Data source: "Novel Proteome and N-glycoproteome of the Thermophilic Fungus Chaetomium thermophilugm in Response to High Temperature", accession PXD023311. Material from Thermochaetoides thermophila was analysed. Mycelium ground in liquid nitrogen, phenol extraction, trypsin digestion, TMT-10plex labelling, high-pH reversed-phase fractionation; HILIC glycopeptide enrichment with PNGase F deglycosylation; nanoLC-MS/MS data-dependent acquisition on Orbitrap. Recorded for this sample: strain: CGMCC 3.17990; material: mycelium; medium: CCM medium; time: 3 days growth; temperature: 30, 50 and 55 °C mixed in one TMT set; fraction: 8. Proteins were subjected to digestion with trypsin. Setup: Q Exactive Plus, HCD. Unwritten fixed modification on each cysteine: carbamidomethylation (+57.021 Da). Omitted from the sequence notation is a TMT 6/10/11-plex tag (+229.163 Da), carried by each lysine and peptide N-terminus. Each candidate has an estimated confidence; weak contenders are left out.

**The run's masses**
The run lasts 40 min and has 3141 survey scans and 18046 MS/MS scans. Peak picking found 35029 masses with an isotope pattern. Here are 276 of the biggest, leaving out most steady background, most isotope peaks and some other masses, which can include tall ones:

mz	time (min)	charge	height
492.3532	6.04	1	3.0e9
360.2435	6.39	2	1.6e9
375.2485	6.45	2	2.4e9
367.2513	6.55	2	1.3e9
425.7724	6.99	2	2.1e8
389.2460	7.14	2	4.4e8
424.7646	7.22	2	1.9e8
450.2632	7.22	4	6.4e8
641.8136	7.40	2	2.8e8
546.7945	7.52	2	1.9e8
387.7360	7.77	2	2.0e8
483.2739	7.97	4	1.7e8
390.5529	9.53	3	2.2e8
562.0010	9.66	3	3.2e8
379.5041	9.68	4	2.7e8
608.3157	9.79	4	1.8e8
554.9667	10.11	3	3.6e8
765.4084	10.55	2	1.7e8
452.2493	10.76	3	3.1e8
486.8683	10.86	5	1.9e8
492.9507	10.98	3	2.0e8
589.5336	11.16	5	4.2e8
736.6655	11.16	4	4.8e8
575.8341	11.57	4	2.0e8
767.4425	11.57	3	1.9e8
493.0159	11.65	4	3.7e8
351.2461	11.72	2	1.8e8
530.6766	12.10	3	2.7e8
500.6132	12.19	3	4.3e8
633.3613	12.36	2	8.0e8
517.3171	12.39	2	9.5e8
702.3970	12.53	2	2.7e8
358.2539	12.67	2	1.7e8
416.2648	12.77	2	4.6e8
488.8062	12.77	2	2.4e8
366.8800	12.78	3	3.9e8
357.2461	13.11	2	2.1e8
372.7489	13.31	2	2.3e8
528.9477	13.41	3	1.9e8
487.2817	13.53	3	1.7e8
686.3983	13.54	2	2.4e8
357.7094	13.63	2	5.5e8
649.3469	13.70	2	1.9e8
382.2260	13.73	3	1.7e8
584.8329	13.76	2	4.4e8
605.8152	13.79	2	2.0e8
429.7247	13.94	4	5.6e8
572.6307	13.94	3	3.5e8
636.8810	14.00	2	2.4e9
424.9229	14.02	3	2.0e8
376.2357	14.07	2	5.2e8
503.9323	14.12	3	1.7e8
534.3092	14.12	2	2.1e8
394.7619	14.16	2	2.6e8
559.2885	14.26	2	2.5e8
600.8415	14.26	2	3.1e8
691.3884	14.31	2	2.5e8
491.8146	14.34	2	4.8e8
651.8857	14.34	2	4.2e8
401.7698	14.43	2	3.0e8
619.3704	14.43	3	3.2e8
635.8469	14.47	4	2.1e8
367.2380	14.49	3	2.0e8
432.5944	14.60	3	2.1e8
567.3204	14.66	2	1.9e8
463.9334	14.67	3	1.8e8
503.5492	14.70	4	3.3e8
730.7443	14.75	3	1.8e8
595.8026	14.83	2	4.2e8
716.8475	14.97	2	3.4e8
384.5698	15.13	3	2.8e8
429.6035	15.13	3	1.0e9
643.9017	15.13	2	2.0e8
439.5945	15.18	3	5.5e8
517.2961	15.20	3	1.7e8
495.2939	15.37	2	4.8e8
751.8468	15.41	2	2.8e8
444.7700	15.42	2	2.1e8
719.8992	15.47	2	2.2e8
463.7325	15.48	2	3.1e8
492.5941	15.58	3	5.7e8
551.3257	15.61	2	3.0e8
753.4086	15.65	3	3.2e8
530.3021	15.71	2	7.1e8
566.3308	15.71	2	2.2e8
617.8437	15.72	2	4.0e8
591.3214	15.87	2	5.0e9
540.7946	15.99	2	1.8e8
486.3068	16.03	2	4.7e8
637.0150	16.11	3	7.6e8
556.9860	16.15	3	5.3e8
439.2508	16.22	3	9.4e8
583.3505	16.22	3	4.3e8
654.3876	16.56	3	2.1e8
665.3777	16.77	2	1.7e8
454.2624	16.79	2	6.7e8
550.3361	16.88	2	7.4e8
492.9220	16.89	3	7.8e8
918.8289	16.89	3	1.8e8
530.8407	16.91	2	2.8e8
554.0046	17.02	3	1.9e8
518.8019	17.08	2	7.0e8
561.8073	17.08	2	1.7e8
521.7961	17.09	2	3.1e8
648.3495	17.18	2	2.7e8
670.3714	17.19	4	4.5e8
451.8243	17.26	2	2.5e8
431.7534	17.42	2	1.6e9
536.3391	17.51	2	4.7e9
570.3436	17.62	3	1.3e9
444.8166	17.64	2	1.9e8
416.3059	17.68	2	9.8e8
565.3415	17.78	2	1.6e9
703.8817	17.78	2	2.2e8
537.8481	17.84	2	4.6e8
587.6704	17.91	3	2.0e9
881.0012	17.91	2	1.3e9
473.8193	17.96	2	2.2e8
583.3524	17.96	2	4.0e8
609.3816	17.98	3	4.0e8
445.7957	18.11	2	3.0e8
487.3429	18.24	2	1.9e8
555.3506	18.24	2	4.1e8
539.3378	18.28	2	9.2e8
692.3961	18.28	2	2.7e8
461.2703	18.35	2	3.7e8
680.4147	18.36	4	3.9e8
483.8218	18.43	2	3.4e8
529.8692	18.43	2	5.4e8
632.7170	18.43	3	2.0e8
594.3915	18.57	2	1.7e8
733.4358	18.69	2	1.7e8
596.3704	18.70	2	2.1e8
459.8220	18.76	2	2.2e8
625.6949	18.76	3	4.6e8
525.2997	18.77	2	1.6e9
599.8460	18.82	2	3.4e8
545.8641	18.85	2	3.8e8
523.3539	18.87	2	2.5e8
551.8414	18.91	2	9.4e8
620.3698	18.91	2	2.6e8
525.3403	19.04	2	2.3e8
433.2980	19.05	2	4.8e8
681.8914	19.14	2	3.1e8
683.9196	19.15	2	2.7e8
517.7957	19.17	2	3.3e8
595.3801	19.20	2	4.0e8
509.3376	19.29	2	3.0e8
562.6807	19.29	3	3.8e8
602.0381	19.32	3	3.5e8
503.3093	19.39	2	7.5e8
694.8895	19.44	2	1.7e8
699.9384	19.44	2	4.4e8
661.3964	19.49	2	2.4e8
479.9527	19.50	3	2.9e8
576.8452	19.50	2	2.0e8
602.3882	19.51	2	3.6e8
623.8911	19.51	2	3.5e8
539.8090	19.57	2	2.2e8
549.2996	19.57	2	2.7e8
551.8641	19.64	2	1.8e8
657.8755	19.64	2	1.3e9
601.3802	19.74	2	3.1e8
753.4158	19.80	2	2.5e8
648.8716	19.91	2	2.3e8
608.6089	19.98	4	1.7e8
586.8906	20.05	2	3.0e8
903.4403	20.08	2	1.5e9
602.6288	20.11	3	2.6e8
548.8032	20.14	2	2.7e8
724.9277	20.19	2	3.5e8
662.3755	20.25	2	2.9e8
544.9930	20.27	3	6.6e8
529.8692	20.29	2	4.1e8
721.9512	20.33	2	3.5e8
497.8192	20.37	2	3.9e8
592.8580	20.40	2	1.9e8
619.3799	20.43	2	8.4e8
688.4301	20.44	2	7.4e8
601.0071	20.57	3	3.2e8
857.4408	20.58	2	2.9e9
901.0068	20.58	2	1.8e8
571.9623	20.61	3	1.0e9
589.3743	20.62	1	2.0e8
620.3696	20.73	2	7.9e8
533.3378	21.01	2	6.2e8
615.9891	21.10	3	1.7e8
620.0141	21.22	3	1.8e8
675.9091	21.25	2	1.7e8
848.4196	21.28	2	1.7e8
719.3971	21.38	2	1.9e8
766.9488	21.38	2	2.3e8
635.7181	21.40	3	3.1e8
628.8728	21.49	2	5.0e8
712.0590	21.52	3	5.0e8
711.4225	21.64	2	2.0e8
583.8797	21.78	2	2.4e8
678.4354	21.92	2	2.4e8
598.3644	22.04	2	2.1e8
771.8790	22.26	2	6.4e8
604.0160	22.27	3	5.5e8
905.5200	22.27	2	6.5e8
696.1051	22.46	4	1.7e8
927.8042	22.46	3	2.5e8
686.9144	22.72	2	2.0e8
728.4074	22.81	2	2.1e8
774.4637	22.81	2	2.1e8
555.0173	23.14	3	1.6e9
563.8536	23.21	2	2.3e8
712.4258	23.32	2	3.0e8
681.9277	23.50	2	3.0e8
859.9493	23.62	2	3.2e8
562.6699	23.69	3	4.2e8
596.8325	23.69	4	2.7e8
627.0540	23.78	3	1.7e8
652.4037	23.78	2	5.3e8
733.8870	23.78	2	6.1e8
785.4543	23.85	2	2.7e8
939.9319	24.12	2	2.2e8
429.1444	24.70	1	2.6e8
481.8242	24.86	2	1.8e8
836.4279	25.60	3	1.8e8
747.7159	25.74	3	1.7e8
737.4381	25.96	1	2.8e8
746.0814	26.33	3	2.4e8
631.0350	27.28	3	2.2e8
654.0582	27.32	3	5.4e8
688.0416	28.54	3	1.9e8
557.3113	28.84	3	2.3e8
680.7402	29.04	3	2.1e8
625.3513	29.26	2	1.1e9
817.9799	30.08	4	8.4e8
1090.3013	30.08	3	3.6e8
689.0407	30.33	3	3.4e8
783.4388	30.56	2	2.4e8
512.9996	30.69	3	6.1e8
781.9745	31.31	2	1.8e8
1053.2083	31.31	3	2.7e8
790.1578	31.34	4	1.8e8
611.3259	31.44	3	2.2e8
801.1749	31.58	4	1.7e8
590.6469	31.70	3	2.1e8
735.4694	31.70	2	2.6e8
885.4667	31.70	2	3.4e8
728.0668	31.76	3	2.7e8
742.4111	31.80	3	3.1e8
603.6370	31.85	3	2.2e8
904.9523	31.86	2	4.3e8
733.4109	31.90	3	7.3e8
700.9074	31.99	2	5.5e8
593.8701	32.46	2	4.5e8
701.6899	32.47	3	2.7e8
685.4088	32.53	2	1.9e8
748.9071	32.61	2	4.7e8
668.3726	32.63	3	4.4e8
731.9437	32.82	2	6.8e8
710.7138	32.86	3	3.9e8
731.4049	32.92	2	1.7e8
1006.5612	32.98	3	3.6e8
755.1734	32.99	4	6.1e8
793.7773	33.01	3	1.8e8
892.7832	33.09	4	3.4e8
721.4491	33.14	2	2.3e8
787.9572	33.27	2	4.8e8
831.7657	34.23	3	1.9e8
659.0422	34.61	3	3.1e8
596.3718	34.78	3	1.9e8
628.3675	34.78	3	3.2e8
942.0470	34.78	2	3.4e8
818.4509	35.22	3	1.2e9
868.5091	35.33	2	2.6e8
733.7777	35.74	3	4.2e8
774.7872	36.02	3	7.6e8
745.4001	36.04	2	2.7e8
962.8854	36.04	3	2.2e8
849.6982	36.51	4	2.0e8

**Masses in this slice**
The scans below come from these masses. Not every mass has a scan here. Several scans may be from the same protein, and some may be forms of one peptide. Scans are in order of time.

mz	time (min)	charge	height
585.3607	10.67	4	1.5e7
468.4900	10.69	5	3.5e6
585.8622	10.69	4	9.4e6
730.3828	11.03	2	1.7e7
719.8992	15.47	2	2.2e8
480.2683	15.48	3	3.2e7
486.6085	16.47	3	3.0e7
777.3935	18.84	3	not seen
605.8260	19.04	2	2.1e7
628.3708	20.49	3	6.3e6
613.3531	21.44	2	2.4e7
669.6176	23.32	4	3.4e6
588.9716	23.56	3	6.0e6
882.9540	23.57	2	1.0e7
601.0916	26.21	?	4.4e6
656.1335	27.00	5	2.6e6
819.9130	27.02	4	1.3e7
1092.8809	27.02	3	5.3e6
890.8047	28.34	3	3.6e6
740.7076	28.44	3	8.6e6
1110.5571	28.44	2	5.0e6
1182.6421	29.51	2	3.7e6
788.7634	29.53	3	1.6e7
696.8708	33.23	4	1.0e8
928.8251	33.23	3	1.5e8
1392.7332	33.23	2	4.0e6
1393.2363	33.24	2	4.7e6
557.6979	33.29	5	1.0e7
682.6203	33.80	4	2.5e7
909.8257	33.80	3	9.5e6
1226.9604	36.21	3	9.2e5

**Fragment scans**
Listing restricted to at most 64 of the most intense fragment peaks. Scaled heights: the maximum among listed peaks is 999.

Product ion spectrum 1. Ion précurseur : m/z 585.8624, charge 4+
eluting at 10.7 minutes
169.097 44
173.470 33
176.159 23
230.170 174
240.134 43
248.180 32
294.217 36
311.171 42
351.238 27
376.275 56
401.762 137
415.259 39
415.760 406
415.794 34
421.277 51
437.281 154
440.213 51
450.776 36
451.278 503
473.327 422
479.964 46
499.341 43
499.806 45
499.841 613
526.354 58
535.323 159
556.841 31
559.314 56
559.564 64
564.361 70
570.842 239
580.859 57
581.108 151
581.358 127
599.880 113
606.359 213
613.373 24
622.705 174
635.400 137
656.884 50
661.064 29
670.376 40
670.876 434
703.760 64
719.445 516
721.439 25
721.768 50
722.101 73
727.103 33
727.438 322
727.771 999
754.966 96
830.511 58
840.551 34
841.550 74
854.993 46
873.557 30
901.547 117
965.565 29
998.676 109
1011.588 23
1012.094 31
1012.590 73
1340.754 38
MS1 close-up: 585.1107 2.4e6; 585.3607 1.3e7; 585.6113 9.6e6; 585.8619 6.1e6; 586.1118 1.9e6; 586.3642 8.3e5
Peptide: KNEAPAAAEPAKPK selected as M+2
Probability correct: 99%
From: Uncharacterized protein (CTHT_0070530, G0SHM2, Chaetomium thermophilum)
Interpreted peaks: 169.097 is int. AP; 230.170 is whole tag; 240.134 is int. APA; 294.217 is b1^2; 311.171 is int. APAA; 351.238 is b2^2; 376.275 is y1; 415.760 is b3^2; 415.794 is y3^2; 440.213 is int. PAAAE; 451.278 is b4^2; 473.327 is y2; 479.964 is y10^3; 499.806 is b5^2; 499.841 is y5^2; 526.354 is int. PAK; 535.323 is b6^2; 564.361 is y6^2; 570.842 is b7^2; 580.859 is prec-H2O^4; 581.108 is prec-NH3^4; 581.358 is prec-NH3^4 13C; 599.880 is y7^2; 606.359 is b8^2; 622.705 is b12^3; 635.400 is y8^2; 670.876 is b9^2; 719.445 is y10^2; 754.966 is y11^2; 830.511 is b3; 873.557 is a4; 901.547 is b4; 998.676 is y5; 1340.754 is b9

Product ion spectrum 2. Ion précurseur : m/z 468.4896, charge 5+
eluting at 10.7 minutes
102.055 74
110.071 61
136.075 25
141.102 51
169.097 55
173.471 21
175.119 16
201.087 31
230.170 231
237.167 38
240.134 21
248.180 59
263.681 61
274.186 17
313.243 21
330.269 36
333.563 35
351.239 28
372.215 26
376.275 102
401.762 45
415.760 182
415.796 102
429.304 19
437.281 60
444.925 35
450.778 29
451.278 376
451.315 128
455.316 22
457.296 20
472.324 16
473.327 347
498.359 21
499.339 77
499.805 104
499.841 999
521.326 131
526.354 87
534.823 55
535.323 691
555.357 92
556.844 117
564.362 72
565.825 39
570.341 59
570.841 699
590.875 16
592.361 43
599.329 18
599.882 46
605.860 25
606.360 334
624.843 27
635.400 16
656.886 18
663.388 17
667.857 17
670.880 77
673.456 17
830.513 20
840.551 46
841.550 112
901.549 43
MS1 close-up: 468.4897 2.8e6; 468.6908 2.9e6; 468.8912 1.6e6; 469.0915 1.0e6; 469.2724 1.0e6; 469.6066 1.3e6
Peptide: KNEAPAAAEPAKPK
Probability correct: 99%
From: Uncharacterized protein (CTHT_0070530, G0SHM2, Chaetomium thermophilum)
Interpreted peaks: 102.055 is immonium E; 141.102 is int. AP-CO; 169.097 is int. AP; 201.087 is int. EA; 230.170 is whole tag; 237.167 is y2^2; 240.134 is int. APA; 333.563 is y5^3; 351.239 is b2^2; 376.275 is y1; 415.760 is b3^2; 415.796 is y3^2; 429.304 is int. AK; 451.278 is b4^2; 451.315 is y4^2; 455.316 is y2-H2O; 473.327 is y2; 499.805 is b5^2; 499.841 is y5^2; 526.354 is int. PAK; 535.323 is b6^2; 555.357 is y6-H2O^2; 564.362 is y6^2; 570.841 is b7^2; 590.875 is y7-H2O^2; 599.882 is y7^2; 606.360 is b8^2; 635.400 is y8^2; 670.880 is b9^2; 830.513 is b3; 901.549 is b4

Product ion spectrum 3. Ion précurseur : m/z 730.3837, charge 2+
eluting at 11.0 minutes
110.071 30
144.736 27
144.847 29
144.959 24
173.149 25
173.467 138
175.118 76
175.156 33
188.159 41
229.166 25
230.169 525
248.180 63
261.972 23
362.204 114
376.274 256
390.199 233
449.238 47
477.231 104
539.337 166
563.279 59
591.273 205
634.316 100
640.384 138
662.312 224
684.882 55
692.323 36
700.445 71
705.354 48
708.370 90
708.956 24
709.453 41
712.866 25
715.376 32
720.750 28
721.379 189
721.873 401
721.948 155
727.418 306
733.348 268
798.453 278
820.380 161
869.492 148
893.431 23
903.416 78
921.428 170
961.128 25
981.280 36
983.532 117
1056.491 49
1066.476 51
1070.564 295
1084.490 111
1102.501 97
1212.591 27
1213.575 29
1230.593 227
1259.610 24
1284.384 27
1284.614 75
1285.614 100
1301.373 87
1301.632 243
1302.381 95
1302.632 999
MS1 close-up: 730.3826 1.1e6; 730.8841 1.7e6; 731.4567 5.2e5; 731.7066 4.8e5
Peptide: CSNAASTYK
Probability correct: 99%
From: Glucanase (CTHT_0050750, G0SD43, Chaetomium thermophilum)
Interpreted peaks: 230.169 is whole tag; 362.204 is a1; 376.274 is y1; 390.199 is b1; 449.238 is a2; 477.231 is b2; 539.337 is y2; 563.279 is a3; 591.273 is b3; 634.316 is a4; 640.384 is y3; 662.312 is b4; 705.354 is a5; 721.379 is prec-H2O^2; 721.873 is prec-NH3^2; 727.418 is y4; 733.348 is b5; 798.453 is y5; 820.380 is b6; 869.492 is y6; 893.431 is a7; 903.416 is b7-H2O; 921.428 is b7; 983.532 is y7; 1056.491 is a8; 1066.476 is b8-H2O; 1070.564 is y8; 1084.490 is b8

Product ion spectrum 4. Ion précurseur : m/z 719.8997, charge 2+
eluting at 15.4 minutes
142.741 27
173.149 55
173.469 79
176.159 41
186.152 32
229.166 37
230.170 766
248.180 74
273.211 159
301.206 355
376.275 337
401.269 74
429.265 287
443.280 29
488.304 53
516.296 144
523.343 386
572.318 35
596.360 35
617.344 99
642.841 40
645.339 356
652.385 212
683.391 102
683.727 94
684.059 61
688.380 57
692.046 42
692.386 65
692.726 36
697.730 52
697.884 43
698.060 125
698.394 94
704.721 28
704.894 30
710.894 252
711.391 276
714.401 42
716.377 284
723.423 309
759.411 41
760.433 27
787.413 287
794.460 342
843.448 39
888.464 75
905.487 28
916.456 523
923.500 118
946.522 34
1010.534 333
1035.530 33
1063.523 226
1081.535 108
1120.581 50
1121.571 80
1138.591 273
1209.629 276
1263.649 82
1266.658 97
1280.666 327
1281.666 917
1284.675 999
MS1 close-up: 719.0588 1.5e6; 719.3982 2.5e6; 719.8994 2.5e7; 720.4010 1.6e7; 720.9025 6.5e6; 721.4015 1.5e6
Peptide: AQSEAAEFK
Probability correct: 99%
From: Proteasome alpha-type subunits domain-containing protein (CTHT_0063920, G0SEJ0, Chaetomium thermophilum)
Interpreted peaks: 230.170 is whole tag; 273.211 is a1; 301.206 is b1; 376.275 is y1; 401.269 is a2; 429.265 is b2; 488.304 is a3; 516.296 is b3; 523.343 is y2; 617.344 is a4; 645.339 is b4; 652.385 is y3; 688.380 is a5; 710.894 is prec-H2O^2; 711.391 is prec-NH3^2; 716.377 is b5; 723.423 is y4; 787.413 is b6; 794.460 is y5; 888.464 is a7; 905.487 is y6-H2O; 916.456 is b7; 923.500 is y6; 1010.534 is y7; 1035.530 is a8; 1063.523 is b8; 1120.581 is y8-H2O; 1121.571 is y8-NH3; 1138.591 is y8

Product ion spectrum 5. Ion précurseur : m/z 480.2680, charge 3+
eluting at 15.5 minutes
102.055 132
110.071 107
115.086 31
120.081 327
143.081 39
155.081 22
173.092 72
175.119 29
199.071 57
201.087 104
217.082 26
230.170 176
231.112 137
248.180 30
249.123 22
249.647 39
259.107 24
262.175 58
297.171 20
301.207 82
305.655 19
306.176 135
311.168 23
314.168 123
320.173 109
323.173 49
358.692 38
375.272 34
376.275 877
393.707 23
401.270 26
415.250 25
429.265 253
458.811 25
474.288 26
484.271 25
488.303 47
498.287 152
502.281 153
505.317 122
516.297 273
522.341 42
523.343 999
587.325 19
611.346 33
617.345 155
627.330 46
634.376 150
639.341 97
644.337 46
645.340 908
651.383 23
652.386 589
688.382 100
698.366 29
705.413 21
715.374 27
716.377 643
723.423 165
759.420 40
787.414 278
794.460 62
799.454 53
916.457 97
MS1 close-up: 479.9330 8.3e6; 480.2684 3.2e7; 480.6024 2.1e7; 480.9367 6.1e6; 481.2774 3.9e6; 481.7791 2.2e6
Same neutral mass as scan 4, in a different charge state and at about the same time. The peaks in common include that scan's b5, b6, b7, y1, y2, y3, y4 and y5.
Peptide: AQSEAAEFK
Probability correct: 99%
From: Proteasome alpha-type subunits domain-containing protein (CTHT_0063920, G0SEJ0, Chaetomium thermophilum)
Interpreted peaks: 102.055 is immonium E; 115.086 is int. AA-CO; 120.081 is immonium F; 143.081 is int. AA; 173.092 is int. EA-CO; 199.071 is int. SE-H2O; 201.087 is int. EA; 217.082 is int. SE; 230.170 is whole tag; 262.175 is y2^2; 301.207 is b1; 376.275 is y1; 401.270 is a2; 429.265 is b2; 488.303 is a3; 498.287 is b3-H2O; 516.297 is b3; 523.343 is y2; 617.345 is a4; 627.330 is b4-H2O; 634.376 is y3-H2O; 645.340 is b4; 652.386 is y3; 688.382 is a5; 698.366 is b5-H2O; 705.413 is y4-H2O; 716.377 is b5; 723.423 is y4; 759.420 is a6; 787.414 is b6; 794.460 is y5; 916.457 is b7

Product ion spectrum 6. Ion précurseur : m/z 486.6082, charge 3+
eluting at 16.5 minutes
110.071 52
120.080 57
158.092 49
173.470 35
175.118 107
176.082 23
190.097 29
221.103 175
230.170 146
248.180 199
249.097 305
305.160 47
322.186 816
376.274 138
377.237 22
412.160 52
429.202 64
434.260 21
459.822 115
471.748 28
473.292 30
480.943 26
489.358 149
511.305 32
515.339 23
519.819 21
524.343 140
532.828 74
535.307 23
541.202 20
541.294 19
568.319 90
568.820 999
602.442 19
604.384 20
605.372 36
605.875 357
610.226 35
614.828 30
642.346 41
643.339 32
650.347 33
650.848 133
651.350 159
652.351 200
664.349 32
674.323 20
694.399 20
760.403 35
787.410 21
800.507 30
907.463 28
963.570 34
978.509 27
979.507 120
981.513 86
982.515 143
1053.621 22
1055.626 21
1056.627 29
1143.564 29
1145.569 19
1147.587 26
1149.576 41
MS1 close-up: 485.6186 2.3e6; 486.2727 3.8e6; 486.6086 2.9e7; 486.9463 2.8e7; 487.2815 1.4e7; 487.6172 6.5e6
Peptide: FGTEKDFR
Probability correct: 99%
From: alpha-amylase (CTHT_0020660, G0S3D9, Chaetomium thermophilum)
Interpreted peaks: 120.080 is immonium F; 158.092 is y1-NH3; 175.118 is y1; 230.170 is whole tag; 305.160 is y2-NH3; 322.186 is y2; 377.237 is b1; 434.260 is b2; 511.305 is b5^2; 535.307 is b3; 541.294 is y7^2; 568.820 is b6^2; 664.349 is b4

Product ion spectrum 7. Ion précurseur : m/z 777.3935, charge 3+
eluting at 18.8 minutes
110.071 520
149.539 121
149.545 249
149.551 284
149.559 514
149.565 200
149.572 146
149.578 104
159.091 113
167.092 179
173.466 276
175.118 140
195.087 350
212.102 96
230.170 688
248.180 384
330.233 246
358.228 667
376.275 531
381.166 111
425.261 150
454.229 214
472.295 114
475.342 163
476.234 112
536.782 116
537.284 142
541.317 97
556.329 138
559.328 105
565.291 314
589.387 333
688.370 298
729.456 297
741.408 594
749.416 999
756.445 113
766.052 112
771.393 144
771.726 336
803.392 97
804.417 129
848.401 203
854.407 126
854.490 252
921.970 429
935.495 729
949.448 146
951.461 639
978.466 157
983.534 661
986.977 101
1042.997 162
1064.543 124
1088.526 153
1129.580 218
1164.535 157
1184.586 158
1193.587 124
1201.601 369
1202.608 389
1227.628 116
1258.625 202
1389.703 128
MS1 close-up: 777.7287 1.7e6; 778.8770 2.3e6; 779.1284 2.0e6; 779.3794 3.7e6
Peptide: QPTGQLEW[Dioxidation]GHWCNVK
Probability correct: 90%
From: Glucanase (CTHT_0050750, G0SD43, Chaetomium thermophilum)
Interpreted peaks: 110.071 is immonium H; 159.091 is immonium W; 167.092 is int. GH-CO; 195.087 is int. GH; 230.170 is whole tag; 330.233 is a1; 358.228 is b1; 376.275 is y1; 381.166 is int. GHW; 475.342 is y2; 536.782 is y6^2; 537.284 is y6^2 13C; 556.329 is b3; 565.291 is y7^2; 589.387 is y3; 741.408 is b5; 749.416 is y4; 771.393 is prec-H2O^3; 771.726 is prec-NH3^3; 854.490 is b6; 935.495 is y5; 978.466 is y14-NH3^2; 983.534 is b7; 986.977 is y14^2; 1129.580 is y7; 1184.586 is b8-NH3; 1201.601 is b8; 1202.608 is b8 13C; 1258.625 is b9

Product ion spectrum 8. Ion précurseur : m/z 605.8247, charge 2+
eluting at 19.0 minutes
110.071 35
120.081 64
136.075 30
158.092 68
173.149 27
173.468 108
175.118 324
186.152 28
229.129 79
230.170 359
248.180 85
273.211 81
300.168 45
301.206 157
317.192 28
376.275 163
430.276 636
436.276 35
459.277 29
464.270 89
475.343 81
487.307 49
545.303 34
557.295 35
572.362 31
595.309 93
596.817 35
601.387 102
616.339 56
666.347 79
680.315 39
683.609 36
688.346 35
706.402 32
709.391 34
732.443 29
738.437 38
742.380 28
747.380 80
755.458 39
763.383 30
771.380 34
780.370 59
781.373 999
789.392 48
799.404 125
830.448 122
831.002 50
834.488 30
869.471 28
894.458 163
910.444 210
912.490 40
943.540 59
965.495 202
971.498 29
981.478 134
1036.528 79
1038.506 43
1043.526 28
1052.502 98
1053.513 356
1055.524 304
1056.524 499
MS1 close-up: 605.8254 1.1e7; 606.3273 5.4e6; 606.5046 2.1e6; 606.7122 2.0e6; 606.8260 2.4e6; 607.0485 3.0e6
Peptide: AYMADIAAR
Probability correct: 99%
From: AB hydrolase-1 domain-containing protein (CTHT_0066880, G0SGM6, Chaetomium thermophilum)
Interpreted peaks: 136.075 is immonium Y; 158.092 is y1-NH3; 175.118 is y1; 229.129 is y2-NH3; 230.170 is whole tag; 273.211 is a1; 300.168 is y3-NH3; 301.206 is b1; 317.192 is y3; 430.276 is y4; 436.276 is a2; 464.270 is b2; 545.303 is y5; 595.309 is b3; 596.817 is prec-H2O^2; 616.339 is y6; 666.347 is b4; 747.380 is y7; 781.373 is b5; 894.458 is b6; 910.444 is y8; 965.495 is b7; 1036.528 is b8

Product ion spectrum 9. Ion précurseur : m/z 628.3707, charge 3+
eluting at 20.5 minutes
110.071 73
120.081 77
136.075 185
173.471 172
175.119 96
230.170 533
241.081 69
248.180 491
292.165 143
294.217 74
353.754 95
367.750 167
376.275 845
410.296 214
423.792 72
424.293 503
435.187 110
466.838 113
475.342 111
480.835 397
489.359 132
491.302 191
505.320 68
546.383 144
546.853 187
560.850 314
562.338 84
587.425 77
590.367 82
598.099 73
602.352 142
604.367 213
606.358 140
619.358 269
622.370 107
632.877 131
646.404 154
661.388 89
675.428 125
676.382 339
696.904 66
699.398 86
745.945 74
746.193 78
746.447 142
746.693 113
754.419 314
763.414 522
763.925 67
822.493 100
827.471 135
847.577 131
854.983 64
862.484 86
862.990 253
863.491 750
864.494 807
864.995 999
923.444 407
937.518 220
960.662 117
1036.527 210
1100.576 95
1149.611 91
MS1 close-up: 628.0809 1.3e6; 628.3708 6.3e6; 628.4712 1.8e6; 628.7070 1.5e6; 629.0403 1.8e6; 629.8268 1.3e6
Peptide: KFLLCSGGADK
Probability correct: 99%
From: AB hydrolase-1 domain-containing protein (CTHT_0066880, G0SGM6, Chaetomium thermophilum)
Interpreted peaks: 120.081 is immonium F; 230.170 is whole tag; 294.217 is b1^2; 367.750 is b2^2; 376.275 is y1; 424.293 is b3^2; 480.835 is b4^2; 491.302 is y2; 560.850 is b5^2; 562.338 is y3; 587.425 is b1; 604.367 is b6^2; 619.358 is y4; 622.370 is prec-H2O^3; 632.877 is b7^2; 661.388 is b8^2; 676.382 is y5; 696.904 is b9^2; 754.419 is b10^2; 763.414 is y6; 847.577 is b3; 923.444 is y7; 960.662 is b4; 1036.527 is y8; 1149.611 is y9

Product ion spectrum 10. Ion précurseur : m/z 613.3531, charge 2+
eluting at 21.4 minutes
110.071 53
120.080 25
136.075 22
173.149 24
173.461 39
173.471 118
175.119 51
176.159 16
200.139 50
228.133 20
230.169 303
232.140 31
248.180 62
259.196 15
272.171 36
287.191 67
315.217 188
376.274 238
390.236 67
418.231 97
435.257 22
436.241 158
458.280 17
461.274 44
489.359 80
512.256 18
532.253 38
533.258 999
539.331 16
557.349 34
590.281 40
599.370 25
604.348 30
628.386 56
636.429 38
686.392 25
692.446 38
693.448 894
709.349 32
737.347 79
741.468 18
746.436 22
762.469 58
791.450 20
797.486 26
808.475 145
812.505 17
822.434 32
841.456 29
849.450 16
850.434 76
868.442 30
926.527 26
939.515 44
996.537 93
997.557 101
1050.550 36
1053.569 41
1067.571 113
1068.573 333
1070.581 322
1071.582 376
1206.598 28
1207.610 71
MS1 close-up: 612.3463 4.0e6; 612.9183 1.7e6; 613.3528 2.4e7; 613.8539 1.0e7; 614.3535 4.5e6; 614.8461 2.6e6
Peptide: GMN[Deamidated]GFIK
Probability correct: 99%
From: Large ribosomal subunit protein mL43 (CTHT_0025660, G0S614, Chaetomium thermophilum)
Interpreted peaks: 120.080 is immonium F; 230.169 is whole tag; 259.196 is a1; 287.191 is b1; 376.274 is y1; 390.236 is a2; 418.231 is b2; 489.359 is y2; 533.258 is b3; 590.281 is b4; 604.348 is prec-H2O^2; 636.429 is y3; 693.448 is y4; 709.349 is a5; 737.347 is b5; 791.450 is y5-NH3; 808.475 is y5; 822.434 is a6; 850.434 is b6; 939.515 is y6

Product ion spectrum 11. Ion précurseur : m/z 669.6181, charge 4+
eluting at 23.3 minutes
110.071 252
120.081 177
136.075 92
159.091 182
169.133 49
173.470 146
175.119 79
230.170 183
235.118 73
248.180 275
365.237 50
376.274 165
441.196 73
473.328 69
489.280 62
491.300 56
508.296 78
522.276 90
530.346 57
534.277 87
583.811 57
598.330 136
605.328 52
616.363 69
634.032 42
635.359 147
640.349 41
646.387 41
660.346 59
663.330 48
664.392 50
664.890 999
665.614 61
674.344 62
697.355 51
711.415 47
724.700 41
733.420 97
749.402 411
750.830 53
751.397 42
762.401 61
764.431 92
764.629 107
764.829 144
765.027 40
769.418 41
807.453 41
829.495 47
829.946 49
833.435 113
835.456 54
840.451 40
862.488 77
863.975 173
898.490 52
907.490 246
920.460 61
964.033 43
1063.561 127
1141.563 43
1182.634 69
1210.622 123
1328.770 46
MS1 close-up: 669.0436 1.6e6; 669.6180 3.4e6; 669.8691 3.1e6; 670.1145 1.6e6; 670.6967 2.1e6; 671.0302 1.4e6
Peptide: YELNISGGFHPGDKVVEVTR
Probability correct: 99%
From: alpha-amylase (CTHT_0020660, G0S3D9, Chaetomium thermophilum)
Interpreted peaks: 110.071 is immonium H; 120.081 is immonium F; 136.075 is immonium Y; 175.119 is y1; 230.170 is whole tag; 235.118 is int. HP; 365.237 is a1; 489.280 is y11^3; 522.276 is b2; 605.328 is y15^3; 616.363 is y9^2; 635.359 is b3; 664.890 is y10^2; 674.344 is b10^2; 733.420 is y11^2; 749.402 is b4; 835.456 is y13^2; 862.488 is b5; 863.975 is y14^2; 898.490 is y15-H2O^2; 907.490 is y15^2; 964.033 is y16^2; 1063.561 is b8; 1182.634 is a9; 1210.622 is b9; 1328.770 is y10

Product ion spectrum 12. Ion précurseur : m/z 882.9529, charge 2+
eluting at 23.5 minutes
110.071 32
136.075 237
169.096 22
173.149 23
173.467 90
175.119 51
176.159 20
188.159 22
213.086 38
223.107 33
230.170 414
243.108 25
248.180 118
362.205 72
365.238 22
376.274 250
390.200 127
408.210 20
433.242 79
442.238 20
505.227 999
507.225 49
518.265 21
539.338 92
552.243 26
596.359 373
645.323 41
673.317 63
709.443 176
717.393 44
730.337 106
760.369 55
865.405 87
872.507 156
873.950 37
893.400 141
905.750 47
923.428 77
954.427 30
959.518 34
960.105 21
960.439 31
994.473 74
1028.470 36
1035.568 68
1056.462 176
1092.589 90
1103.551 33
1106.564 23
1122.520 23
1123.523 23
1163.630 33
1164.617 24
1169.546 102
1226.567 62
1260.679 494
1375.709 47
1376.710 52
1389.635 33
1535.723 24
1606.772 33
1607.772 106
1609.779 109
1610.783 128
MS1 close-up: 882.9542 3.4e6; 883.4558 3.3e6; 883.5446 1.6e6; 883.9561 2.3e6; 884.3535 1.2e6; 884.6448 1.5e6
Peptide: CDPAGYYIGYK
Probability correct: 99%
From: Proteasome alpha-type subunits domain-containing protein (CTHT_0063920, G0SEJ0, Chaetomium thermophilum)
Interpreted peaks: 136.075 is immonium Y; 169.096 is int. PA; 213.086 is int. DP; 230.170 is whole tag; 362.205 is a1; 376.274 is y1; 390.200 is b1; 505.227 is b2; 539.338 is y2; 552.243 is int. PAGYY; 596.359 is y3; 645.323 is a4; 673.317 is b4; 709.443 is y4; 730.337 is b5; 865.405 is a6; 872.507 is y5; 873.950 is prec-H2O^2; 893.400 is b6; 1028.470 is a7; 1035.568 is y6; 1056.462 is b7; 1092.589 is y7; 1163.630 is y8; 1169.546 is b8; 1226.567 is b9; 1260.679 is y9; 1375.709 is y10; 1376.710 is y10 13C; 1389.635 is b10

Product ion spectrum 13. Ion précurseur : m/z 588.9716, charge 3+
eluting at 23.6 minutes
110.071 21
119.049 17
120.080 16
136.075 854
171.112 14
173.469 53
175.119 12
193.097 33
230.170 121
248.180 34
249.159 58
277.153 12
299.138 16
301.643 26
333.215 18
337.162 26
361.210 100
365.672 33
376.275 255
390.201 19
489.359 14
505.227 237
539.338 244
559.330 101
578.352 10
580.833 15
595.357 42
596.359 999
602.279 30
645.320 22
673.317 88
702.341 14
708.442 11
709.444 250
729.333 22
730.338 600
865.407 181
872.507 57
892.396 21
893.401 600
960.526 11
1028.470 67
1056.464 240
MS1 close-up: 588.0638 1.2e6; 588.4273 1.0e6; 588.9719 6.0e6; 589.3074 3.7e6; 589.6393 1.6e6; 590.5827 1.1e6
The same neutral mass as scan 12, at another charge and at about the same time. The peaks in common include scan 12's b5, b6, b7, y1, y2, y3, y4 and y5.
Peptide: CDPAGYYIGYK
Probability correct: 99%
From: Proteasome alpha-type subunits domain-containing protein (CTHT_0063920, G0SEJ0, Chaetomium thermophilum)
Interpreted peaks: 136.075 is immonium Y; 171.112 is int. IG; 230.170 is whole tag; 249.159 is int. YI-CO; 277.153 is int. YI; 376.275 is y1; 390.201 is b1; 505.227 is b2; 539.338 is y2; 578.352 is y3-H2O; 596.359 is y3; 602.279 is b3; 645.320 is a4; 673.317 is b4; 702.341 is a5; 709.444 is y4; 730.338 is b5; 865.407 is a6; 872.507 is y5; 893.401 is b6; 1028.470 is a7; 1056.464 is b7

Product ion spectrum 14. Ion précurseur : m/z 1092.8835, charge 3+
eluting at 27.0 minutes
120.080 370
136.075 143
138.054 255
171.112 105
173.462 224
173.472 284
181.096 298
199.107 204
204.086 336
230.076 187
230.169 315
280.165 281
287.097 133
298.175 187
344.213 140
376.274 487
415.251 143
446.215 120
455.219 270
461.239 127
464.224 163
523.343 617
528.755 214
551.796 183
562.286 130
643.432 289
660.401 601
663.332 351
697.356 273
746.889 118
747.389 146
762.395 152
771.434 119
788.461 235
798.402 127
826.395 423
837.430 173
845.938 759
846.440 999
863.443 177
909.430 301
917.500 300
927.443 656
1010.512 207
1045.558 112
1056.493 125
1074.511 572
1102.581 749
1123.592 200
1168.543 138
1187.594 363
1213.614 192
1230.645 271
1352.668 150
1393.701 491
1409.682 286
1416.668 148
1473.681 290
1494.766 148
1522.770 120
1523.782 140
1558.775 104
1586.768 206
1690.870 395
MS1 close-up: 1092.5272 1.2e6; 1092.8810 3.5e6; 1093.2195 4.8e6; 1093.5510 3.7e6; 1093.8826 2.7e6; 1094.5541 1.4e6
Peptide: NAM[Oxidation]TYTFLNDGIPTVYQGQEQHFK
Probability correct: 99%
From: alpha-amylase (CTHT_0020660, G0S3D9, Chaetomium thermophilum)
Interpreted peaks: 120.080 is immonium F; 136.075 is immonium Y; 171.112 is int. GI; 181.096 is int. PT-H2O; 199.107 is int. PT; 230.076 is int. ND; 230.169 is whole tag; 280.165 is int. PTV-H2O; 287.097 is int. NDG; 298.175 is int. PTV; 344.213 is b1; 376.274 is y1; 415.251 is b2; 461.239 is int. PTVY; 523.343 is y2; 551.796 is y7^2; 562.286 is b3; 660.401 is y3; 663.332 is b4; 697.356 is y9^2; 746.889 is y10^2; 747.389 is y10^2 13C; 762.395 is b5-CH4SO; 771.434 is y4-NH3; 788.461 is y4; 798.402 is a5; 826.395 is b5; 837.430 is y12-NH3^2; 845.938 is y12^2; 846.440 is y12^2 13C; 863.443 is b6-CH4SO; 909.430 is b6-H2O; 917.500 is y5; 927.443 is b6; 1010.512 is b7-CH4SO; 1045.558 is y6; 1056.493 is b7-H2O; 1074.511 is b7; 1102.581 is y7; 1123.592 is b8-CH4SO; 1187.594 is b8; 1213.614 is y8-NH3; 1230.645 is y8; 1352.668 is b10-CH4SO; 1393.701 is y9; 1409.682 is b11-CH4SO; 1416.668 is b10; 1473.681 is b11; 1522.770 is b12-CH4SO; 1523.782 is b12-CH4SO 13C; 1558.775 is a12; 1586.768 is b12; 1690.870 is y12

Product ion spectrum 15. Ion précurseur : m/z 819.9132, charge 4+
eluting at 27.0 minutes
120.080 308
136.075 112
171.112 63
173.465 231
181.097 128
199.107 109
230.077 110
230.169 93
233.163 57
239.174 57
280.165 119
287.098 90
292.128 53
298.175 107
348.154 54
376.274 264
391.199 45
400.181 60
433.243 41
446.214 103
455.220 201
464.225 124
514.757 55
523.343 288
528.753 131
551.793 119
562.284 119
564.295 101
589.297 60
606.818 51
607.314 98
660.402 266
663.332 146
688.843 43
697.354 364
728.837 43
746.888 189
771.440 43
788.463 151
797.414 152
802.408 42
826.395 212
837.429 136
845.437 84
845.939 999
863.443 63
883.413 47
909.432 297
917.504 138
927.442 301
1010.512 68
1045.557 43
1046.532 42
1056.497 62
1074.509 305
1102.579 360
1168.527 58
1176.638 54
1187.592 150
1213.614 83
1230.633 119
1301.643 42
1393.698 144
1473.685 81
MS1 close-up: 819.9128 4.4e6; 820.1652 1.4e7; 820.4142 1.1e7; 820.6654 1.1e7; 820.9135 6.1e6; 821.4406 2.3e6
The same neutral mass as scan 14, at another charge and at about the same time. The peaks in common include scan 14's y6, y7, y7^2, y8, y9, y9^2, y10^2 and y12^2.
Peptide: NAM[Oxidation]TYTFLNDGIPTVYQGQEQHFK
Probability correct: 99%
From: alpha-amylase (CTHT_0020660, G0S3D9, Chaetomium thermophilum)
Interpreted peaks: 120.080 is immonium F; 136.075 is immonium Y; 171.112 is int. GI; 181.097 is int. PT-H2O; 199.107 is int. PT; 230.077 is int. ND; 230.169 is whole tag; 280.165 is int. PTV-H2O; 287.098 is int. NDG; 292.128 is int. YQ; 298.175 is int. PTV; 376.274 is y1; 391.199 is int. VYQ; 400.181 is int. LNDG; 523.343 is y2; 551.793 is y7^2; 562.284 is b3; 564.295 is y12^3; 589.297 is int. PTVYQ; 606.818 is y8-H2O^2; 607.314 is y8-NH3^2; 660.402 is y3; 663.332 is b4; 688.843 is y9-NH3^2; 697.354 is y9^2; 746.888 is y10^2; 771.440 is y4-NH3; 788.463 is y4; 797.414 is y11^2; 826.395 is b5; 837.429 is y12-NH3^2; 845.939 is y12^2; 863.443 is b6-CH4SO; 909.432 is b6-H2O; 917.504 is y5; 927.442 is b6; 1010.512 is b7-CH4SO; 1045.557 is y6; 1056.497 is b7-H2O; 1074.509 is b7; 1102.579 is y7; 1187.592 is b8; 1213.614 is y8-NH3; 1230.633 is y8; 1301.643 is b9; 1393.698 is y9; 1473.685 is b11

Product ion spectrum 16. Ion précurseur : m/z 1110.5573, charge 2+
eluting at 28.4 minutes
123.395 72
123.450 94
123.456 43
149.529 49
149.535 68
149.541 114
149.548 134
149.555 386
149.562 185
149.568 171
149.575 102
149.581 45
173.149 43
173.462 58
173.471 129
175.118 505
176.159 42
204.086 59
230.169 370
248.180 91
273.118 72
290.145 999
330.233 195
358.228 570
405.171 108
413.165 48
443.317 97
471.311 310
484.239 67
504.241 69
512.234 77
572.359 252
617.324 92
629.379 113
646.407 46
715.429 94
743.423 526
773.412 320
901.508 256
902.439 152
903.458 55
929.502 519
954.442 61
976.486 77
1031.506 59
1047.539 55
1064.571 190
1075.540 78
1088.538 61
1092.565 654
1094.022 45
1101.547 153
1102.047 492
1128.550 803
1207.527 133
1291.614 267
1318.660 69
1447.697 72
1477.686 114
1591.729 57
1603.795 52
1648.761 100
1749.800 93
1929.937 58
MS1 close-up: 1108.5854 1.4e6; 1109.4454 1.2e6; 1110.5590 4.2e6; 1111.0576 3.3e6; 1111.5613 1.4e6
Peptide: QLTGNWYPEEGVLVDDR
Probability correct: 99%
From: AB hydrolase-1 domain-containing protein (CTHT_0066880, G0SGM6, Chaetomium thermophilum)
Interpreted peaks: 175.118 is y1; 230.169 is whole tag; 273.118 is y2-NH3; 290.145 is y2; 330.233 is a1; 358.228 is b1; 405.171 is y3; 413.165 is int. PEEG; 443.317 is a2; 471.311 is b2; 504.241 is y4; 512.234 is int. PEEGV; 572.359 is b3; 617.324 is y5; 629.379 is b4; 715.429 is a5; 743.423 is b5; 773.412 is y7; 901.508 is a6; 929.502 is b6; 1031.506 is y9; 1064.571 is a7; 1075.540 is b7-NH3; 1092.565 is b7; 1101.547 is prec-H2O^2; 1102.047 is prec-NH3^2; 1128.550 is y10; 1291.614 is y11; 1318.660 is b9; 1447.697 is b10; 1477.686 is y12; 1591.729 is y13; 1603.795 is b12; 1648.761 is y14; 1749.800 is y15

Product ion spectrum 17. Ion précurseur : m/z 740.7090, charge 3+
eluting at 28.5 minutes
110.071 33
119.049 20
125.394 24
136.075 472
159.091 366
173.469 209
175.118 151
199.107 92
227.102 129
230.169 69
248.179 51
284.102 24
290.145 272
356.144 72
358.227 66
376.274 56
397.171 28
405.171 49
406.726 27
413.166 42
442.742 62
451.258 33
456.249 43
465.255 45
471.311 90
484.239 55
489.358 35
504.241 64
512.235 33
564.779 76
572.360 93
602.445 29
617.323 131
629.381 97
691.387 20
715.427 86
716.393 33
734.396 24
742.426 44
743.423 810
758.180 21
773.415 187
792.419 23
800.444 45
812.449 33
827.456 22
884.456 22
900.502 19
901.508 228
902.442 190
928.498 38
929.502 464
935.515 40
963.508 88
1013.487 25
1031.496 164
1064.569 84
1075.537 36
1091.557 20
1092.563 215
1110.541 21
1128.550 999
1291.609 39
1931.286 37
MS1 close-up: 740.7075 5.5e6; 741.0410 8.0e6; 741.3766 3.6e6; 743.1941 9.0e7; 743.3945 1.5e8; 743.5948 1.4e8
Same neutral mass as scan 16, in a different charge state and at about the same time. The peaks in common include that scan's y2, y3, y4, y5, y7, y9, y10 and y11.
Peptide: QLTGNWYPEEGVLVDDR
Probability correct: 99%
From: AB hydrolase-1 domain-containing protein (CTHT_0066880, G0SGM6, Chaetomium thermophilum)
Interpreted peaks: 136.075 is immonium Y; 159.091 is immonium W; 175.118 is y1; 199.107 is int. PE-CO; 227.102 is int. PE; 230.169 is whole tag; 290.145 is y2; 356.144 is int. PEE; 358.227 is b1; 405.171 is y3; 413.166 is int. PEEG; 471.311 is b2; 504.241 is y4; 512.235 is int. PEEGV; 564.779 is y10^2; 572.360 is b3; 617.323 is y5; 629.381 is b4; 715.427 is a5; 716.393 is y6; 743.423 is b5; 773.415 is y7; 901.508 is a6; 929.502 is b6; 1013.487 is y9-H2O; 1031.496 is y9; 1064.569 is a7; 1075.537 is b7-NH3; 1092.563 is b7; 1110.541 is y10-H2O; 1128.550 is y10; 1291.609 is y11

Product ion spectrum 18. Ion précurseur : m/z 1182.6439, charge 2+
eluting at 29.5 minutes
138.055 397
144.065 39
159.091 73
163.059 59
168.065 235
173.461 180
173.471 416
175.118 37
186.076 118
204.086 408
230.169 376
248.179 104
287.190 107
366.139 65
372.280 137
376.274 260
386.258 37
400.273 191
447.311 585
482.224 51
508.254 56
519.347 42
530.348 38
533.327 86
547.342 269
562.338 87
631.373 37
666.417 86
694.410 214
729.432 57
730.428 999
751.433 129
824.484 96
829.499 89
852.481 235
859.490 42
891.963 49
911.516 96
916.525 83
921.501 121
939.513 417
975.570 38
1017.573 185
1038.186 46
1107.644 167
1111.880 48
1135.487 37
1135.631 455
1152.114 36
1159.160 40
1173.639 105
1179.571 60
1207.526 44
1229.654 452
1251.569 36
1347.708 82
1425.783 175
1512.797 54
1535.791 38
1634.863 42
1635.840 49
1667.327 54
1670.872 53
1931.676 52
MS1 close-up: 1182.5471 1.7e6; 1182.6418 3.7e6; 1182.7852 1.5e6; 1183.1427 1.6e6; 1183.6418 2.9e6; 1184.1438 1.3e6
Peptide: GIFFGTSPVPDTSVPADAK
Probability correct: 99%
From: AB hydrolase-1 domain-containing protein (CTHT_0066880, G0SGM6, Chaetomium thermophilum)
Interpreted peaks: 230.169 is whole tag; 287.190 is b1; 372.280 is a2; 376.274 is y1; 400.273 is b2; 447.311 is y2; 519.347 is a3; 547.342 is b3; 562.338 is y3; 666.417 is a4; 694.410 is b4; 730.428 is y5; 751.433 is b5; 824.484 is a6; 829.499 is y6; 852.481 is b6; 911.516 is a7; 916.525 is y7; 921.501 is b7-H2O; 939.513 is b7; 1017.573 is y8; 1135.631 is b9; 1173.639 is prec-H2O^2; 1229.654 is y10; 1347.708 is b11; 1425.783 is y12; 1512.797 is y13; 1535.791 is b13; 1634.863 is b14; 1670.872 is y15

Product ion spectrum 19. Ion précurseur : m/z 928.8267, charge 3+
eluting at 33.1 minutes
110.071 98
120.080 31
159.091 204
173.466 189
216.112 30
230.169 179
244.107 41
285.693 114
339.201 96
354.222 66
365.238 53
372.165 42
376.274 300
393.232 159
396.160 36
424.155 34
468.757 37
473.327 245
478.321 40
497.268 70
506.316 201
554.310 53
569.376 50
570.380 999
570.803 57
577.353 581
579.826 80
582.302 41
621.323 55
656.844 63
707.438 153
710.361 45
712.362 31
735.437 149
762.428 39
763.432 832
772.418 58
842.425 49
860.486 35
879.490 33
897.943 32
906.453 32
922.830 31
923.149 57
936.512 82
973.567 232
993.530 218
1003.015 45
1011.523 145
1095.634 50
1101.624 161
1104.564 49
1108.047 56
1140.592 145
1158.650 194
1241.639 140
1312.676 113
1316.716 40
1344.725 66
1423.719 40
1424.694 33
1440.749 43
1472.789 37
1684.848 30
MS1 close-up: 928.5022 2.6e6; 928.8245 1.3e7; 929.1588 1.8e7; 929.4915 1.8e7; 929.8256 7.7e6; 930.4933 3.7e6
Peptide: YIAWPLQGWQATFGGGDHPPK
Probability correct: 99%
From: Glutathione S-transferase class-mu 26 kDa isozyme (P08515, Schistosoma japonicum)
Interpreted peaks: 110.071 is immonium H; 120.080 is immonium F; 159.091 is immonium W; 216.112 is int. GW-CO; 230.169 is whole tag; 244.107 is int. GW; 285.693 is y3^2; 339.201 is int. PLQ; 354.222 is y4^2; 365.238 is a1; 372.165 is int. QGW; 376.274 is y1; 393.232 is b1; 468.757 is y7^2; 473.327 is y2; 478.321 is a2; 497.268 is y8^2; 506.316 is b2; 570.380 is y3; 570.803 is y9^2; 577.353 is b3; 582.302 is int. PLQGW; 621.323 is y10^2; 656.844 is y11^2; 707.438 is y4; 710.361 is int. PLQGWQ; 712.362 is y12-NH3^2; 735.437 is a4; 763.432 is b4; 842.425 is y14^2; 860.486 is b5; 879.490 is y6; 897.943 is y15-NH3^2; 906.453 is y15^2; 922.830 is prec-H2O^3; 923.149 is prec-NH3^3; 936.512 is y7; 973.567 is b6; 993.530 is y8; 1003.015 is y17-NH3^2; 1011.523 is y17^2; 1101.624 is b7; 1104.564 is y18^2; 1108.047 is b18^2; 1140.592 is y9; 1158.650 is b8; 1241.639 is y10; 1312.676 is y11; 1344.725 is b9; 1423.719 is y12-NH3; 1440.749 is y12; 1472.789 is b10

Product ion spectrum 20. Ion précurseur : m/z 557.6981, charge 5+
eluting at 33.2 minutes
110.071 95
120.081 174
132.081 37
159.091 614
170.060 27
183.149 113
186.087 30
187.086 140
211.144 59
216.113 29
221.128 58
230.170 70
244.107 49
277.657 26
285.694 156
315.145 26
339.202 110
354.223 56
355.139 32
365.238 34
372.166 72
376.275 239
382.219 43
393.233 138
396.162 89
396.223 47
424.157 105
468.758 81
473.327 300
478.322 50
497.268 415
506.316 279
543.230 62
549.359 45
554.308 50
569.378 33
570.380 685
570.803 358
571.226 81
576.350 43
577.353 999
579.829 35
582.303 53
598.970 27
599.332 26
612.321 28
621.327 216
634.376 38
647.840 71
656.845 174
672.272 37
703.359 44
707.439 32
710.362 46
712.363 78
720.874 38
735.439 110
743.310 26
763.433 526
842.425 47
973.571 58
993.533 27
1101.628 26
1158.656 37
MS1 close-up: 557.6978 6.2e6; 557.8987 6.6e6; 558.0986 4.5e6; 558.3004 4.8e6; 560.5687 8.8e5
The same neutral mass as scan 19, in a different charge state and at about the same time. Shared peaks include scan 19's y4^2, y7^2, y8, y8^2, y9^2, y10^2, y11^2 and y14^2.
Peptide: YIAWPLQGWQATFGGGDHPPK
Probability correct: 99%
From: Glutathione S-transferase class-mu 26 kDa isozyme (P08515, Schistosoma japonicum)
Interpreted peaks: 110.071 is immonium H; 120.081 is immonium F; 159.091 is immonium W; 183.149 is int. PL-CO; 186.087 is int. QG; 211.144 is int. PL; 216.113 is int. GW-CO; 230.170 is whole tag; 244.107 is int. GW; 285.694 is y3^2; 315.145 is int. WQ; 339.202 is int. PLQ; 354.223 is y4^2; 365.238 is a1; 372.166 is int. QGW; 376.275 is y1; 393.233 is b1; 396.223 is int. PLQG; 468.758 is y7^2; 473.327 is y2; 478.322 is a2; 497.268 is y8^2; 506.316 is b2; 549.359 is a3; 570.380 is y3; 570.803 is y9^2; 577.353 is b3; 582.303 is int. PLQGW; 612.321 is y10-H2O^2; 621.327 is y10^2; 647.840 is y11-H2O^2; 656.845 is y11^2; 707.439 is y4; 710.362 is int. PLQGWQ; 712.363 is y12-NH3^2; 720.874 is y12^2; 735.439 is a4; 763.433 is b4; 842.425 is y14^2; 973.571 is b6; 993.533 is y8; 1101.628 is b7; 1158.656 is b8

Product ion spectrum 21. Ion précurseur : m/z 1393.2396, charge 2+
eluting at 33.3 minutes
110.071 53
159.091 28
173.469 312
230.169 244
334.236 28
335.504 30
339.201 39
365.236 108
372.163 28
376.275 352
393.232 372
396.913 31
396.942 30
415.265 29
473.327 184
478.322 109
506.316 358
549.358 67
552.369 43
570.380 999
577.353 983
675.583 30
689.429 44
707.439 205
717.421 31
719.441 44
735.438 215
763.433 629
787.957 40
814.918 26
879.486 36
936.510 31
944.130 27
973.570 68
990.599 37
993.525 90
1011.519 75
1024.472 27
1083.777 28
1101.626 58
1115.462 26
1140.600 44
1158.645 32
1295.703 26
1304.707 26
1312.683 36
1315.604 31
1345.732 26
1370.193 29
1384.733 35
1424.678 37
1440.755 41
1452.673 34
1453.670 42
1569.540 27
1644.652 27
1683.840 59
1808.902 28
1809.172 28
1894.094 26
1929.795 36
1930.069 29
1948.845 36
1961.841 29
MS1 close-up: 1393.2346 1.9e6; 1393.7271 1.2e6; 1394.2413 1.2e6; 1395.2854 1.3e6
Peptide: YIAWPLQGWQATFGGGDHPPK selected as M+1
Probability correct: 99%
From: Glutathione S-transferase class-mu 26 kDa isozyme (P08515, Schistosoma japonicum)
Interpreted peaks: 110.071 is immonium H; 159.091 is immonium W; 230.169 is whole tag; 339.201 is int. PLQ; 365.236 is a1; 372.163 is int. QGW; 376.275 is y1; 393.232 is b1; 473.327 is y2; 478.322 is a2; 506.316 is b2; 549.358 is a3; 552.369 is y3-H2O; 570.380 is y3; 577.353 is b3; 689.429 is y4-H2O; 707.439 is y4; 735.438 is a4; 763.433 is b4; 879.486 is y6; 936.510 is y7; 973.570 is b6; 993.525 is y8; 1011.519 is y17^2; 1101.626 is b7; 1140.600 is y9; 1158.645 is b8; 1312.683 is y11; 1683.840 is y14

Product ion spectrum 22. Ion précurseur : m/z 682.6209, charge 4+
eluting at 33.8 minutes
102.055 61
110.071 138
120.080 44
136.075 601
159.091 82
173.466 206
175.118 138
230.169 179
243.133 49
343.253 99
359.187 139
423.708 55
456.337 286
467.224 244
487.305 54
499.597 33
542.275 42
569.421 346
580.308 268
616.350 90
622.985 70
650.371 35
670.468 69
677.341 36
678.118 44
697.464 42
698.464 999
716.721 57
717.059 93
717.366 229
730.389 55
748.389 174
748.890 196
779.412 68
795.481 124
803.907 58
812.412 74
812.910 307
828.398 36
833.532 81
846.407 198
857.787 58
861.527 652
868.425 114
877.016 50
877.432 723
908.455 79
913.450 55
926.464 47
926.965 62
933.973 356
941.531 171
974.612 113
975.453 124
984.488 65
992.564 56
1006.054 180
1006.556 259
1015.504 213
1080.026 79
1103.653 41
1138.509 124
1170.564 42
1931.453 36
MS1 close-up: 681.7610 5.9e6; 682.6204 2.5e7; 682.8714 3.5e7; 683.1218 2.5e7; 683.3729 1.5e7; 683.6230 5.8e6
Peptide: LLLEYLEEKYEEHLYER
Probability correct: 99%
From: Glutathione S-transferase class-mu 26 kDa isozyme (P08515, Schistosoma japonicum)
Interpreted peaks: 102.055 is immonium E; 110.071 is immonium H; 136.075 is immonium Y; 175.118 is y1; 230.169 is whole tag; 243.133 is int. LE; 343.253 is b1; 359.187 is y5^2; 423.708 is y6^2; 456.337 is b2; 467.224 is y3; 487.305 is int. EK; 542.275 is y10^3; 569.421 is b3; 580.308 is y4; 616.350 is int. EEK; 622.985 is y12^3; 650.371 is int. EKY; 670.468 is a4; 677.341 is y13^3; 678.118 is prec-H2O^4; 698.464 is b4; 716.721 is b13^3; 717.059 is b13^3 13C; 717.366 is y5; 748.389 is y9^2; 748.890 is y9^2 13C; 779.412 is int. EEKY; 795.481 is b9^2; 803.907 is y10-H2O^2; 812.910 is y10^2; 828.398 is y6-H2O; 833.532 is a5; 846.407 is y6; 861.527 is b5; 868.425 is y11-H2O^2; 877.016 is b10^2; 877.432 is y11^2; 933.973 is y12^2; 941.531 is b11^2; 974.612 is b6; 975.453 is y7; 1006.054 is b12^2; 1006.556 is b12^2 13C; 1015.504 is y13^2; 1080.026 is y14^2; 1103.653 is b7; 1138.509 is y8

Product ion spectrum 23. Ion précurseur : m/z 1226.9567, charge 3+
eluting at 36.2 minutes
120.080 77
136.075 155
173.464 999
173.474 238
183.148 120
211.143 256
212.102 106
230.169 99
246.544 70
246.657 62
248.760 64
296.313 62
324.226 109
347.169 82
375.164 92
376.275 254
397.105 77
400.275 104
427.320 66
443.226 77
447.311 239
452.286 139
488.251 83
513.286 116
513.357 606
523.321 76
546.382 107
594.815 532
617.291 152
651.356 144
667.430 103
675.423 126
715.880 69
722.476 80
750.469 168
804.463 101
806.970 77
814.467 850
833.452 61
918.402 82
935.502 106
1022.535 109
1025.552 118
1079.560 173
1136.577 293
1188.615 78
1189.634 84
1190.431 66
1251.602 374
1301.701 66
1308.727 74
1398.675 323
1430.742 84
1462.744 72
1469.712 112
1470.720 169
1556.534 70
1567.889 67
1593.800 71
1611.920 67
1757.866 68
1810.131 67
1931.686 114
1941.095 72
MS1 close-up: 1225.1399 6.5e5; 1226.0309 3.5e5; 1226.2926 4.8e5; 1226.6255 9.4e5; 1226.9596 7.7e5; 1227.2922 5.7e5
Peptide: GLLPGM[Oxidation]PNYLEYYPLLQAFN[Deamidated]GGSMEEVAK selected as M+2
Probability correct: 90%
From: alpha-amylase (CTHT_0020660, G0S3D9, Chaetomium thermophilum)
Interpreted peaks: 120.080 is immonium F; 136.075 is immonium Y; 183.148 is int. LP-CO; 211.143 is int. LP; 212.102 is int. PN; 230.169 is whole tag; 324.226 is int. LLP; 347.169 is int. QAF; 375.164 is int. PNY; 376.275 is y1; 400.275 is b2; 447.311 is y2; 452.286 is int. PLLQ; 488.251 is int. PNYL; 513.357 is b3; 523.321 is int. PLLQA; 546.382 is y3; 617.291 is y10-H2O^2; 667.430 is b5; 675.423 is y4; 750.469 is b6-CH4SO; 804.463 is y5; 814.467 is b6; 935.502 is y6; 1022.535 is y7; 1025.552 is b8; 1079.560 is y8; 1136.577 is y9; 1188.615 is b9; 1251.602 is y10; 1301.701 is b10; 1398.675 is y11; 1430.742 is b11; 1469.712 is y12; 1470.720 is y12 13C; 1593.800 is b12

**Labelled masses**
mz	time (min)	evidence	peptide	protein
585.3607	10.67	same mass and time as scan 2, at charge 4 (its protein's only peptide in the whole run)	KNEAPAAAEPAKPK	Uncharacterized protein (G0SHM2) (rests on one peptide)
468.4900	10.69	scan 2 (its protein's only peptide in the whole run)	KNEAPAAAEPAKPK	Uncharacterized protein (G0SHM2) (rests on one peptide)
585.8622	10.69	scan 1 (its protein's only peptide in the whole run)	KNEAPAAAEPAKPK selected as M+2	Uncharacterized protein (G0SHM2) (rests on one peptide)
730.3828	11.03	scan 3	CSNAASTYK	Glucanase (G0SD43)
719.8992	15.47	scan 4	AQSEAAEFK	Proteasome alpha-type subunits domain-containing protein (G0SEJ0)
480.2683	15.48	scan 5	AQSEAAEFK	Proteasome alpha-type subunits domain-containing protein (G0SEJ0)
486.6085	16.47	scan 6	FGTEKDFR	alpha-amylase (G0S3D9)
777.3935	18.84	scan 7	QPTGQLEW[Dioxidation]GHWCNVK	Glucanase (G0SD43)
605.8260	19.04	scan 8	AYMADIAAR	AB hydrolase-1 domain-containing protein (G0SGM6)
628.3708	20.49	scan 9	KFLLCSGGADK	AB hydrolase-1 domain-containing protein (G0SGM6)
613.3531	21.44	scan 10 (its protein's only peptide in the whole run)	GMN[Deamidated]GFIK	Large ribosomal subunit protein mL43 (G0S614) (rests on one peptide)
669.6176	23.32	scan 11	YELNISGGFHPGDKVVEVTR	alpha-amylase (G0S3D9)
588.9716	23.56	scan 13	CDPAGYYIGYK	Proteasome alpha-type subunits domain-containing protein (G0SEJ0)
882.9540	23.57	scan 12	CDPAGYYIGYK	Proteasome alpha-type subunits domain-containing protein (G0SEJ0)
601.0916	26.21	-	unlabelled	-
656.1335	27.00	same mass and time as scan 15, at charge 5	NAM[Oxidation]TYTFLNDGIPTVYQGQEQHFK	alpha-amylase (G0S3D9)
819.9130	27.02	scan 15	NAM[Oxidation]TYTFLNDGIPTVYQGQEQHFK	alpha-amylase (G0S3D9)
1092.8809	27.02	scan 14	NAM[Oxidation]TYTFLNDGIPTVYQGQEQHFK	alpha-amylase (G0S3D9)
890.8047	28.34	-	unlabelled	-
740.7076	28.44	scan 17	QLTGNWYPEEGVLVDDR	AB hydrolase-1 domain-containing protein (G0SGM6)
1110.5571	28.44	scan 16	QLTGNWYPEEGVLVDDR	AB hydrolase-1 domain-containing protein (G0SGM6)
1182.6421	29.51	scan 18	GIFFGTSPVPDTSVPADAK	AB hydrolase-1 domain-containing protein (G0SGM6)
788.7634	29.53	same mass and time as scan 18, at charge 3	GIFFGTSPVPDTSVPADAK	AB hydrolase-1 domain-containing protein (G0SGM6)
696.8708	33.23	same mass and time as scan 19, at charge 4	YIAWPLQGWQATFGGGDHPPK	Glutathione S-transferase class-mu 26 kDa isozyme (P08515)
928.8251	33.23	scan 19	YIAWPLQGWQATFGGGDHPPK	Glutathione S-transferase class-mu 26 kDa isozyme (P08515)
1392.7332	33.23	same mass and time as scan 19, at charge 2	YIAWPLQGWQATFGGGDHPPK	Glutathione S-transferase class-mu 26 kDa isozyme (P08515)
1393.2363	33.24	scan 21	YIAWPLQGWQATFGGGDHPPK selected as M+1	Glutathione S-transferase class-mu 26 kDa isozyme (P08515)
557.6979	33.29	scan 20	YIAWPLQGWQATFGGGDHPPK	Glutathione S-transferase class-mu 26 kDa isozyme (P08515)
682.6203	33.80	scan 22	LLLEYLEEKYEEHLYER	Glutathione S-transferase class-mu 26 kDa isozyme (P08515)
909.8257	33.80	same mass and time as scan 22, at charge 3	LLLEYLEEKYEEHLYER	Glutathione S-transferase class-mu 26 kDa isozyme (P08515)
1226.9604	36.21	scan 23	GLLPGM[Oxidation]PNYLEYYPLLQAFN[Deamidated]GGSMEEVAK selected as M+2	alpha-amylase (G0S3D9)

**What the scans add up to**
- Scans 3 and 7: 2 peptides of Glucanase (CTHT_0050750, G0SD43, Chaetomium thermophilum). These scans cover residues 266-274 and 387-401 of its 476 residues.
- Scans 4, 5, 12 and 13: 2 peptides of Proteasome alpha-type subunits domain-containing protein (CTHT_0063920, G0SEJ0, Chaetomium thermophilum). These scans cover residues 92-100 and 152-162 of its 254 residues.
- Scans 6, 11, 14, 15 and 23: 4 peptides of alpha-amylase (CTHT_0020660, G0S3D9, Chaetomium thermophilum). These scans cover residues 114-121, 269-297, 336-359 and 442-461 of its 533 residues.
- Scans 8, 9, 16, 17 and 18: 4 peptides of AB hydrolase-1 domain-containing protein (CTHT_0066880, G0SGM6, Chaetomium thermophilum). These scans cover residues 55-63, 217-235, 248-258 and 274-290 of its 331 residues.
- Scans 19, 20, 21 and 22: 2 peptides of Glutathione S-transferase class-mu 26 kDa isozyme (P08515, Schistosoma japonicum). These scans cover residues 19-35 and 198-218 of its 218 residues.